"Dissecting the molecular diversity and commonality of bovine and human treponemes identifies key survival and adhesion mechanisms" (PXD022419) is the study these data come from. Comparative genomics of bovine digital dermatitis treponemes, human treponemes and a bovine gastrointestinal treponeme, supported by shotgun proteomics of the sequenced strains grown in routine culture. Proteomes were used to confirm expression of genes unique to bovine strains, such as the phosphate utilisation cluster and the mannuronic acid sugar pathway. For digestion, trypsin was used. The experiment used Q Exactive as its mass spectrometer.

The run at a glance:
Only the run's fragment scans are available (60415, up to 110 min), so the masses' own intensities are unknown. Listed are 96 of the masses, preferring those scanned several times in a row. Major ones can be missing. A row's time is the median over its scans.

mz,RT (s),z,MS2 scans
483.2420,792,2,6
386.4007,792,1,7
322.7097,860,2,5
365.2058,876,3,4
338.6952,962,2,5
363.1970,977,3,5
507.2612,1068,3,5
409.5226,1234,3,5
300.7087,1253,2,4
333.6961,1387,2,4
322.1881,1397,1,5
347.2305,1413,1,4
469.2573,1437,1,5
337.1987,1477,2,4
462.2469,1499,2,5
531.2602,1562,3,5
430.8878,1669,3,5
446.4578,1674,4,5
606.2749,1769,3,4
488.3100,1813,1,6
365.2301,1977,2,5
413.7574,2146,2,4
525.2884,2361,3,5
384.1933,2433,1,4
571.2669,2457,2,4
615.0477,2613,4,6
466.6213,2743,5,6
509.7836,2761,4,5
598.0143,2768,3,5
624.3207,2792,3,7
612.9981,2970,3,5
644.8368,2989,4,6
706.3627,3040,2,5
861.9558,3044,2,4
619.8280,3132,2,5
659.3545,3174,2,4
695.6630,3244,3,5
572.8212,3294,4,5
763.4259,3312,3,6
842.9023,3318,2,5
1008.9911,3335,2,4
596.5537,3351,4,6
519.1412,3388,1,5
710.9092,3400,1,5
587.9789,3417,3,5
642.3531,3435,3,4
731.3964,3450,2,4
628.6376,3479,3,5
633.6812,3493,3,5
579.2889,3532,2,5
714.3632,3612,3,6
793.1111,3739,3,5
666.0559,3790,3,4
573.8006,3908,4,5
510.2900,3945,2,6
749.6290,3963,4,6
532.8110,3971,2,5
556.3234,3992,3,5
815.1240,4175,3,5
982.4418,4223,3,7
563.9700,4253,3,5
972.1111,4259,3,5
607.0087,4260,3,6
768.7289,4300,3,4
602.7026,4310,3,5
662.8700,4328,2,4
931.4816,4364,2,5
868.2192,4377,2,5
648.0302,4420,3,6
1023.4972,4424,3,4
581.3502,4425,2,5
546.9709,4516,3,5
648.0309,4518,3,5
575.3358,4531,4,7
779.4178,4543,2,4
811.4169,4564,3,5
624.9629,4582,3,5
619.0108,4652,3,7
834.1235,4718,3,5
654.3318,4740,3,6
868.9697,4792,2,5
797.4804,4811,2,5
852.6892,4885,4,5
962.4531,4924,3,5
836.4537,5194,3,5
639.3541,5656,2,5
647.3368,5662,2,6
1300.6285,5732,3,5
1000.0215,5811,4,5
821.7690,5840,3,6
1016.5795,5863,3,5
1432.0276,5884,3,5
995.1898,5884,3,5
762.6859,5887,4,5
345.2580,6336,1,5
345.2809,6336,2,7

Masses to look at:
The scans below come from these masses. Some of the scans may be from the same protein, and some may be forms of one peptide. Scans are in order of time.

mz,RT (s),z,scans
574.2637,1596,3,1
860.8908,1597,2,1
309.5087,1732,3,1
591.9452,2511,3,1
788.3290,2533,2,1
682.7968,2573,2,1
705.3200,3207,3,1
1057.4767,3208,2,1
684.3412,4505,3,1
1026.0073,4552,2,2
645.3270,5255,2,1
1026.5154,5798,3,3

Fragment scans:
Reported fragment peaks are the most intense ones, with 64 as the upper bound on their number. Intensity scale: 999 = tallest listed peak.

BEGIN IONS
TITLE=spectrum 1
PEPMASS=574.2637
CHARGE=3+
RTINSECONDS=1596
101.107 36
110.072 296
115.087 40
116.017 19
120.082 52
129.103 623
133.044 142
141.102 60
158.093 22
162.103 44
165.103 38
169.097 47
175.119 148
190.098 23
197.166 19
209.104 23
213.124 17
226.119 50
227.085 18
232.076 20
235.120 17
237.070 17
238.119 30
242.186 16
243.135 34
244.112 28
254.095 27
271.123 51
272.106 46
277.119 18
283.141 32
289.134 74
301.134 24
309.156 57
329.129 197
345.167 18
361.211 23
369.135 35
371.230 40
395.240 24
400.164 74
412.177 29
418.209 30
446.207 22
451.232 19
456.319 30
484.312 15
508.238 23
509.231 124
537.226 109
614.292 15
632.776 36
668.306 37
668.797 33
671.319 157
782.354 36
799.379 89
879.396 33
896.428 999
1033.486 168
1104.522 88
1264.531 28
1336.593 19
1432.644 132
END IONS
Sequences that fit:
- KC(cam)PAC(cam)AHPQGYFER 99%
Protein: Rubrerythrin (rbr, A0A0B7GXI4, Treponema phagedenis)
Peak identities: 175.119 [y1] | 451.232 [y3] | 226.119 [y3^2] | 614.292 [y4] | 671.319 [y5] | 799.379 [y6] | 896.428 [y7] | 1033.486 [y8] | 1104.522 [y9] | 632.776 [y10^2] | 668.306 [y11^2] | 1432.644 [y12] | 289.134 [b2] | 158.093 [y1-17] | 782.354 [y6-17] | 879.396 [y7-17] | 508.238 [y8-18^2] | 271.123 [b2-18] | 272.106 [b2-17] | 101.107 [a1] | 141.102 [PA-28 internal] | 169.097 [PA internal] | 209.104 [AH internal] | 232.076 [AC(cam) internal] | 235.120 [HP internal] | 277.119 [FE internal] | 283.141 [PQG internal] | 329.129 [C(cam)PA internal] | 369.135 [C(cam)AH internal] | 400.164 [PAC(cam)A internal] | 446.207 [PQGY internal] | 537.226 [PAC(cam)AH internal] | 110.072 [immonium H] | 120.082 [immonium F] | 133.044 [immonium C(cam)]

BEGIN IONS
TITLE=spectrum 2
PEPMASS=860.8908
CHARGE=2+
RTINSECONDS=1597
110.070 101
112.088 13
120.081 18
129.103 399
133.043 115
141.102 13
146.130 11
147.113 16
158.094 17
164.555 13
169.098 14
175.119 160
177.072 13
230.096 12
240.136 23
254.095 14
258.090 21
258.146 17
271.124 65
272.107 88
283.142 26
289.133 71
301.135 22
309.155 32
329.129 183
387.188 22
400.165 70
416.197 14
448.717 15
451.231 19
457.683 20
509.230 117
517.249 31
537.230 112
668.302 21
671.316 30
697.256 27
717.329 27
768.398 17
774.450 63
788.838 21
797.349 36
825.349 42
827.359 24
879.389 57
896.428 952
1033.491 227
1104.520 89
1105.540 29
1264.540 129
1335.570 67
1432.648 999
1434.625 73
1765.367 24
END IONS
The same neutral mass as scan 1, at another charge and at about the same time. Shared peaks include scan 1's y1, y3, y5, y7, y8, y9, y11^2 and y12.
Sequences that fit:
- KC(cam)PAC(cam)AHPQGYFER 99%
Protein: Rubrerythrin (rbr, A0A0B7GXI4, Treponema phagedenis)
Peak identities: 175.119 [y1] | 451.231 [y3] | 671.316 [y5] | 896.428 [y7] | 448.717 [y7^2] | 1033.491 [y8] | 517.249 [y8^2] | 1104.520 [y9] | 1264.540 [y10] | 668.302 [y11^2] | 1432.648 [y12] | 289.133 [b2] | 825.349 [b7] | 158.094 [y1-17] | 879.389 [y7-17] | 271.124 [b2-18] | 272.107 [b2-17] | 141.102 [PA-28 internal] | 169.098 [PA internal] | 230.096 [C(cam)P-28 internal] | 258.090 [C(cam)P internal] | 283.142 [PQG internal] | 329.129 [C(cam)PA internal] | 400.165 [PAC(cam)A internal] | 110.070 [immonium H] | 112.088 [immonium R-17] | 120.081 [immonium F] | 133.043 [immonium C(cam)]

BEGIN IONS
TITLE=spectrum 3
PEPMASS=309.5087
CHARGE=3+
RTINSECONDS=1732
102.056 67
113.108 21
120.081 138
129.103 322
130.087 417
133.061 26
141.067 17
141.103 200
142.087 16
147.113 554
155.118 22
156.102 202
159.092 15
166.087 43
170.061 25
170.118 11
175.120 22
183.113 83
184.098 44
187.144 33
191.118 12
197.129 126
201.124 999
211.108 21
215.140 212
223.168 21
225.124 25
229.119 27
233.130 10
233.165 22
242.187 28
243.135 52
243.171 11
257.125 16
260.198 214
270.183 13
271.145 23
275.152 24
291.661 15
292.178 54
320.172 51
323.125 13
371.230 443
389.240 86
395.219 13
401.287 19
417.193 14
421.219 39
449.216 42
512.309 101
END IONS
Sequences that fit:
- RYEAFIK 90%
Protein: Rubrerythrin (rbr, A0A0B7GXI4, Treponema phagedenis)
Peak identities: 147.113 [y1] | 260.198 [y2] | 320.172 [b2] | 449.216 [b3] | 129.103 [y1-18] | 130.087 [y1-17] | 242.187 [y2-18] | 243.171 [y2-17] | 292.178 [a2] | 421.219 [a3] | 102.056 [immonium E] | 120.081 [immonium F]

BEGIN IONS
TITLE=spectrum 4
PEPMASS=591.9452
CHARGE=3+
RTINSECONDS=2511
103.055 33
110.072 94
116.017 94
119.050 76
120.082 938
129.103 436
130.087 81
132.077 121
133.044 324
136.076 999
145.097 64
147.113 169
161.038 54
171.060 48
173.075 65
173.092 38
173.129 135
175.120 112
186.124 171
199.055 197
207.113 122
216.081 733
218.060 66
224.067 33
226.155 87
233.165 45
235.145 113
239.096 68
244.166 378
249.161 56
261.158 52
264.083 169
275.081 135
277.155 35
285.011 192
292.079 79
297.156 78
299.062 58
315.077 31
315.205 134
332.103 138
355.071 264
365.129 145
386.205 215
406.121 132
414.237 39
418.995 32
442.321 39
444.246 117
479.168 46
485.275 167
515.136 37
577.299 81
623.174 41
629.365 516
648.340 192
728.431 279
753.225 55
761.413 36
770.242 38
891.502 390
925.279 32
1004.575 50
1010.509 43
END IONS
Sequences that fit:
- C(cam)MNC(cam)GFIYVGKEAPK 99%
Protein: Rubrerythrin (rbr, A0A0B7GXI4, Treponema phagedenis)
Peak identities: 147.113 [y1] | 244.166 [y2] | 315.205 [y3] | 444.246 [y4] | 629.365 [y6] | 728.431 [y7] | 891.502 [y8] | 1004.575 [y9] | 292.079 [b2] | 406.121 [b3] | 623.174 [b5] | 770.242 [b6] | 129.103 [y1-18] | 130.087 [y1-17] | 226.155 [y2-18] | 133.044 [a1] | 264.083 [a2] | 186.124 [GK internal] | 218.060 [C(cam)G internal] | 233.165 [FI-28 internal] | 249.161 [IY-28 internal] | 261.158 [FI internal] | 275.081 [NC(cam) internal] | 277.155 [IY internal] | 332.103 [NC(cam)G internal] | 365.129 [C(cam)GF internal] | 386.205 [GKEA internal] | 414.237 [VGKE internal] | 479.168 [NC(cam)GF internal] | 120.082 [immonium F] | 136.076 [immonium Y]

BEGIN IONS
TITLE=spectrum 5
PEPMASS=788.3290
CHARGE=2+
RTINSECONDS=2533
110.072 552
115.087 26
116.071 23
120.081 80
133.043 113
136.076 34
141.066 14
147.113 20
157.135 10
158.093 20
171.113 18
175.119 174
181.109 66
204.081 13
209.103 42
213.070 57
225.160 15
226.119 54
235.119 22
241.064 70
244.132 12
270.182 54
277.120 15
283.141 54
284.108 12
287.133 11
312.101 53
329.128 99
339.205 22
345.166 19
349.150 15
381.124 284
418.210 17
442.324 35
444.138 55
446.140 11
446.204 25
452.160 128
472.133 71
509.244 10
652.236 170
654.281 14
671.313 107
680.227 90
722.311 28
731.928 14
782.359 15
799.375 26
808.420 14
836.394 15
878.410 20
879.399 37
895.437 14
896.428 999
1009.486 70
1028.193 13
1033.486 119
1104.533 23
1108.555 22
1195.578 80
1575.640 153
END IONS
Compared with scan 2, this peptide measures about 145.12 Da lighter. The peaks in common include scan 2's y1, y5, y7, y8 and y9. Moved by the same mass: scan 2's b7 to 680.227 (b6 here).
Sequences that fit:
- C(pyrocam)PAC(cam)AHPQGYFER 75%
Protein: Rubrerythrin (rbr, A0A0B7GXI4, Treponema phagedenis), if the peptide is right
Peak identities: 175.119 [y1] | 671.313 [y5] | 799.375 [y6] | 896.428 [y7] | 1033.486 [y8] | 1104.533 [y9] | 241.064 [b2] | 312.101 [b3] | 472.133 [b4] | 680.227 [b6] | 158.093 [y1-17] | 287.133 [y2-17] | 878.410 [y7-18] | 879.399 [y7-17] | 213.070 [a2] | 284.108 [a3] | 444.138 [a4] | 652.236 [a6] | 1575.640 [p] | 181.109 [AH-28 internal] | 209.103 [AH internal] | 226.119 [PQ internal] | 235.119 [HP internal] | 277.120 [FE internal] | 283.141 [PQG internal] | 329.128 [PAC(cam) internal] | 349.150 [QGY internal] | 446.204 [PQGY internal] | 722.311 [PQGYFE internal] | 110.072 [immonium H] | 120.081 [immonium F] | 133.043 [immonium C(cam)] | 136.076 [immonium Y]

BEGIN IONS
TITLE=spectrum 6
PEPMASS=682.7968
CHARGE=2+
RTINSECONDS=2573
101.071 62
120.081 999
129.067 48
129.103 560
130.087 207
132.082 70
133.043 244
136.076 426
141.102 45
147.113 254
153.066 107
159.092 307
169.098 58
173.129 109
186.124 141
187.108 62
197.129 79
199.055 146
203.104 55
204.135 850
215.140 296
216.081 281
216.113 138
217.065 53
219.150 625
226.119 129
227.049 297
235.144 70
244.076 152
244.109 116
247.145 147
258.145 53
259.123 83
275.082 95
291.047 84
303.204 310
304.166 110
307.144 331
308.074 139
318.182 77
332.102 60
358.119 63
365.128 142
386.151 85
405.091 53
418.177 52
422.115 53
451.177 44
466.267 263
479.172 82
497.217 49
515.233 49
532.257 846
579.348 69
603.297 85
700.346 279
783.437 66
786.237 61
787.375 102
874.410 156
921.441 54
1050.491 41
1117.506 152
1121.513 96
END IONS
Sequences that fit:
- C(cam)M(ox)NC(cam)GFIYVGK 99%
Protein: Rubrerythrin (rbr, A0A0B7GXI4, Treponema phagedenis)
Peak identities: 147.113 [y1] | 204.135 [y2] | 303.204 [y3] | 466.267 [y4] | 579.348 [y5] | 783.437 [y7] | 308.074 [b2] | 422.115 [b3] | 786.237 [b6] | 129.103 [y1-18] | 130.087 [y1-17] | 186.124 [y2-18] | 187.108 [y2-17] | 244.076 [b2-64] | 358.119 [b3-64] | 405.091 [b3-17] | 133.043 [a1] | 318.182 [GFI internal] | 332.102 [NC(cam)G internal] | 365.128 [C(cam)GF internal] | 479.172 [NC(cam)GF internal] | 120.081 [immonium F] | 136.076 [immonium Y]

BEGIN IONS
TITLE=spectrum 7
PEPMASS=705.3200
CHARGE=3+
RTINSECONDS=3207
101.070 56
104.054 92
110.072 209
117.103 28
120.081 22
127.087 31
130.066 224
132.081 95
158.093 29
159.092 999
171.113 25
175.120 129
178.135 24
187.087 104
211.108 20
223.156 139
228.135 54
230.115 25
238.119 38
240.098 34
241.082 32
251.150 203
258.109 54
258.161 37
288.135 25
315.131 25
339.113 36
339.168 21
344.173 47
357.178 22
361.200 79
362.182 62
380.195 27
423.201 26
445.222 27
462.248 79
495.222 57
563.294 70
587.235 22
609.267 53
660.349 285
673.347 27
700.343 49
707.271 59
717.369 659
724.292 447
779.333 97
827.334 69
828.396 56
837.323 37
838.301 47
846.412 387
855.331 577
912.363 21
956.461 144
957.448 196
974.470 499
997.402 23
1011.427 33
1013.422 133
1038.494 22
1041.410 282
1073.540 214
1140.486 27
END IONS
Sequences that fit:
- HLEDNDMWVQEGPTTWR 99%
Protein: Rubrerythrin (rbr, A0A0B7GXI4, Treponema phagedenis)
Peak identities: 175.120 [y1] | 361.200 [y2] | 462.248 [y3] | 563.294 [y4] | 660.349 [y5] | 717.369 [y6] | 846.412 [y7] | 974.470 [y8] | 1073.540 [y9] | 251.150 [b2] | 380.195 [b3] | 495.222 [b4] | 609.267 [b5] | 724.292 [b6] | 855.331 [b7] | 1041.410 [b8] | 1140.486 [b9] | 158.093 [y1-17] | 344.173 [y2-17] | 445.222 [y3-17] | 700.343 [y6-17] | 828.396 [y7-18] | 956.461 [y8-18] | 957.448 [y8-17] | 362.182 [b3-18] | 707.271 [b6-17] | 837.323 [b7-18] | 838.301 [b7-17] | 223.156 [a2] | 827.334 [a7] | 1013.422 [a8] | 228.135 [VQ internal] | 230.115 [QE-28 internal] | 240.098 [QE-18 internal] | 258.109 [QE internal] | 288.135 [TW internal] | 315.131 [QEG internal] | 339.168 [VQE-18 internal] | 357.178 [VQE internal] | 101.070 [immonium Q] | 104.054 [immonium M] | 110.072 [immonium H] | 159.092 [immonium W]

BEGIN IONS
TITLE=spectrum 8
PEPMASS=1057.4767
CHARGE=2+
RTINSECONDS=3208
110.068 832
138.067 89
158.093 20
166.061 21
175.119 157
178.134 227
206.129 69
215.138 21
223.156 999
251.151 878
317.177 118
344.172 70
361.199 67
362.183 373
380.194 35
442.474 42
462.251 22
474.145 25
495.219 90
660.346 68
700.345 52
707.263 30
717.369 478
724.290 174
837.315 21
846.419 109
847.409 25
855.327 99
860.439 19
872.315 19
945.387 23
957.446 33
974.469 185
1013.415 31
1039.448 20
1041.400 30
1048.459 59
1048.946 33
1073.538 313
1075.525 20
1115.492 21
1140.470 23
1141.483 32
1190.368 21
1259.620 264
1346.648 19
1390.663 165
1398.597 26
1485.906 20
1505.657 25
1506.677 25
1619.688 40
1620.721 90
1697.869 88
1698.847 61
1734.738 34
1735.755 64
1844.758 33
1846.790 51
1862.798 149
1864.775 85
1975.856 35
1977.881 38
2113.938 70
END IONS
Same neutral mass as scan 7, at another charge and at about the same time. The peaks in common include that scan's y1, y2, y3, y5, y6, y7, y8 and y9.
Sequences that fit:
- HLEDNDMWVQEGPTTWR 99%
Protein: Rubrerythrin (rbr, A0A0B7GXI4, Treponema phagedenis)
Peak identities: 175.119 [y1] | 361.199 [y2] | 462.251 [y3] | 660.346 [y5] | 717.369 [y6] | 846.419 [y7] | 974.469 [y8] | 1073.538 [y9] | 1259.620 [y10] | 1390.663 [y11] | 1734.738 [y14] | 251.151 [b2] | 380.194 [b3] | 495.219 [b4] | 724.290 [b6] | 855.327 [b7] | 1041.400 [b8] | 1140.470 [b9] | 158.093 [y1-17] | 344.172 [y2-17] | 700.345 [y6-17] | 957.446 [y8-17] | 1846.790 [y15-17] | 362.183 [b3-18] | 707.263 [b6-17] | 837.315 [b7-18] | 1735.755 [b15-18] | 223.156 [a2] | 1013.415 [a8] | 1048.459 [p-18^2] | 1048.946 [p-17^2] | 2113.938 [p] | 474.145 [EDND internal] | 1141.483 [b9 isotope]

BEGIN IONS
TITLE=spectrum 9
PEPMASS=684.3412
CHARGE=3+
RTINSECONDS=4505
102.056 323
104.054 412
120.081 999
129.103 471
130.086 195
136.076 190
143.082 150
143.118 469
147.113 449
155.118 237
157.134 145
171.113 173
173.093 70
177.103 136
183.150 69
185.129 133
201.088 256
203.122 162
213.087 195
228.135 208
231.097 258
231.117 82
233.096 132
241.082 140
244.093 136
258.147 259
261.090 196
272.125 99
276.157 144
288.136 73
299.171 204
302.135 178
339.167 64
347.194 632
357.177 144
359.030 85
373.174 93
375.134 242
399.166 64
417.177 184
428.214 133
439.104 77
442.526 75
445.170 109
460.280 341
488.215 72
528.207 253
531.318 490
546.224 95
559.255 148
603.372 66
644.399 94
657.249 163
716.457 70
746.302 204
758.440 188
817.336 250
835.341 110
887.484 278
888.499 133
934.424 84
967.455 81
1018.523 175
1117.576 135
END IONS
Sequences that fit:
- EEGFTEAAVVMENIAIAEK 99%
Protein: Rubrerythrin (rbr, A0A0B7GXI4, Treponema phagedenis)
Peak identities: 147.113 [y1] | 276.157 [y2] | 347.194 [y3] | 460.280 [y4] | 531.318 [y5] | 644.399 [y6] | 758.440 [y7] | 887.484 [y8] | 1018.523 [y9] | 1117.576 [y10] | 835.341 [b8] | 934.424 [b9] | 129.103 [y1-18] | 130.086 [y1-17] | 258.147 [y2-18] | 241.082 [b2-18] | 445.170 [b4-18] | 546.224 [b5-18] | 746.302 [b7-18] | 817.336 [b8-18] | 102.056 [a1] | 231.097 [a2] | 143.082 [AA internal] | 143.118 [AV-28 internal] | 157.134 [IA-28 internal] | 171.113 [AV internal] | 173.093 [EA-28 internal] | 185.129 [IA internal] | 201.088 [EA internal] | 203.122 [VM-28 internal] | 228.135 [NI internal] | 231.117 [VM internal] | 233.096 [ME-28 internal] | 244.093 [EN internal] | 261.090 [ME internal] | 272.125 [EAA internal] | 299.171 [NIA internal] | 302.135 [TEA internal] | 339.167 [ENI-18 internal] | 357.177 [ENI internal] | 373.174 [TEAA internal] | 375.134 [MEN internal] | 428.214 [ENIA internal] | 488.215 [MENI internal] | 104.054 [immonium M] | 120.081 [immonium F]

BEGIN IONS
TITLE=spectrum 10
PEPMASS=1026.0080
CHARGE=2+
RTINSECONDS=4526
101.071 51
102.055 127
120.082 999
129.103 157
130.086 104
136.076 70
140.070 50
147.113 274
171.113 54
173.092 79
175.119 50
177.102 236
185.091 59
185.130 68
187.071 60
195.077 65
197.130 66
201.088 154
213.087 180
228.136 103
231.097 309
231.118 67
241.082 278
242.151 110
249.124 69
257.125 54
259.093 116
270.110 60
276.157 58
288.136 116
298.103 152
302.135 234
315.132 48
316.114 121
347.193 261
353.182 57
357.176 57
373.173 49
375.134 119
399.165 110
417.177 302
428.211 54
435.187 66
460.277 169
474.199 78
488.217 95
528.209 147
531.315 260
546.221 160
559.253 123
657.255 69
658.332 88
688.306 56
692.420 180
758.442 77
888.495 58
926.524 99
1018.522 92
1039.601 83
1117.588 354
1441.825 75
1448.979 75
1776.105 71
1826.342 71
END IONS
Same neutral mass as scan 9, in a different charge state and at about the same time. Shared peaks include that scan's y1, y2, y3, y4, y5, y7, y9 and y10.
Sequences that fit:
- EEGFTEAAVVMENIAIAEK 99%
Protein: Rubrerythrin (rbr, A0A0B7GXI4, Treponema phagedenis)
Peak identities: 147.113 [y1] | 276.157 [y2] | 347.193 [y3] | 460.277 [y4] | 531.315 [y5] | 758.442 [y7] | 1018.522 [y9] | 1117.588 [y10] | 259.093 [b2] | 316.114 [b3] | 129.103 [y1-18] | 130.086 [y1-17] | 241.082 [b2-18] | 298.103 [b3-18] | 546.221 [b5-18] | 102.055 [a1] | 231.097 [a2] | 171.113 [AV internal] | 173.092 [EA-28 internal] | 185.130 [IA internal] | 187.071 [EG internal] | 201.088 [EA internal] | 228.136 [NI internal] | 231.118 [VM internal] | 242.151 [AAV internal] | 249.124 [FT internal] | 302.135 [TEA internal] | 357.176 [ENI internal] | 373.173 [TEAA internal] | 375.134 [MEN internal] | 428.211 [ENIA internal] | 435.187 [EGFT internal] | 474.199 [VMEN internal] | 488.217 [MENI internal] | 120.082 [immonium F]

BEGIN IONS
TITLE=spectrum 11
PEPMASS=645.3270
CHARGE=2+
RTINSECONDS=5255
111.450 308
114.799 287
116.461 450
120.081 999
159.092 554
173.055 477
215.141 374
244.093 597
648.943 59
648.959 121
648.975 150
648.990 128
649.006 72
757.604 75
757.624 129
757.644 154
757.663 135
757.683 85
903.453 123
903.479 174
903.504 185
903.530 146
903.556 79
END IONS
Sequences that fit: unknown

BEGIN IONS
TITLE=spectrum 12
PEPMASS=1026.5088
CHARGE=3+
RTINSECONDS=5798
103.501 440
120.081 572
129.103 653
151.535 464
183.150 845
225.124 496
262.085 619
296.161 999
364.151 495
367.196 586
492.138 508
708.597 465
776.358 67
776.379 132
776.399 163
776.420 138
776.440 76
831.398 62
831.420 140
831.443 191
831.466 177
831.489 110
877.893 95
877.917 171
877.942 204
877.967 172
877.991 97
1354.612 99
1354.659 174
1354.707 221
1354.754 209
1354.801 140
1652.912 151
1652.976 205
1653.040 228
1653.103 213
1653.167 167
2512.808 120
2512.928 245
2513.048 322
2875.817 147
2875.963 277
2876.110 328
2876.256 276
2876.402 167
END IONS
Sequences that fit:
- TC(cam)DDIPYGGGAGMLMLAEPLALALDSVQAK 60%
Protein: tRNA (guanine-N(1)-)-methyltransferase (trmD, A0A0B7H0H9, Treponema phagedenis), if the peptide is right
Peak identities: 831.466 [y8] | 1354.754 [y13] | 262.085 [b2] | 492.138 [b4] | 129.103 [y1-18] | 1652.912 [y16-17]

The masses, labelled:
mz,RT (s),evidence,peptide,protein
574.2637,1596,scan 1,KC(cam)PAC(cam)AHPQGYFER,rbr
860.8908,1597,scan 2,KC(cam)PAC(cam)AHPQGYFER,rbr
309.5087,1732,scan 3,RYEAFIK,rbr
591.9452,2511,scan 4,C(cam)MNC(cam)GFIYVGKEAPK,rbr
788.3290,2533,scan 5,C(pyrocam)PAC(cam)AHPQGYFER (uncertain),"rbr, if the peptide is right"
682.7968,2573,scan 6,C(cam)M(ox)NC(cam)GFIYVGK,rbr
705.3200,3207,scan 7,HLEDNDMWVQEGPTTWR,rbr
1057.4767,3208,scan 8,HLEDNDMWVQEGPTTWR,rbr
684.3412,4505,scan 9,EEGFTEAAVVMENIAIAEK,rbr
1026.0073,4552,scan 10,EEGFTEAAVVMENIAIAEK,rbr
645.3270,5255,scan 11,unknown,-
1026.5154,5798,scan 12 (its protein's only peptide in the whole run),TC(cam)DDIPYGGGAGMLMLAEPLALALDSVQAK (uncertain),"trmD, if the peptide is right (rests on one peptide)"

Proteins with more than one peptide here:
- Scans 1, 2, 3, 4, 6, 7, 8, 9 and 10: 6 peptides of Rubrerythrin (rbr, A0A0B7GXI4, Treponema phagedenis). These scans cover residues 111-129 and 134-186 of its 191 residues. Scan 5 may belong here too.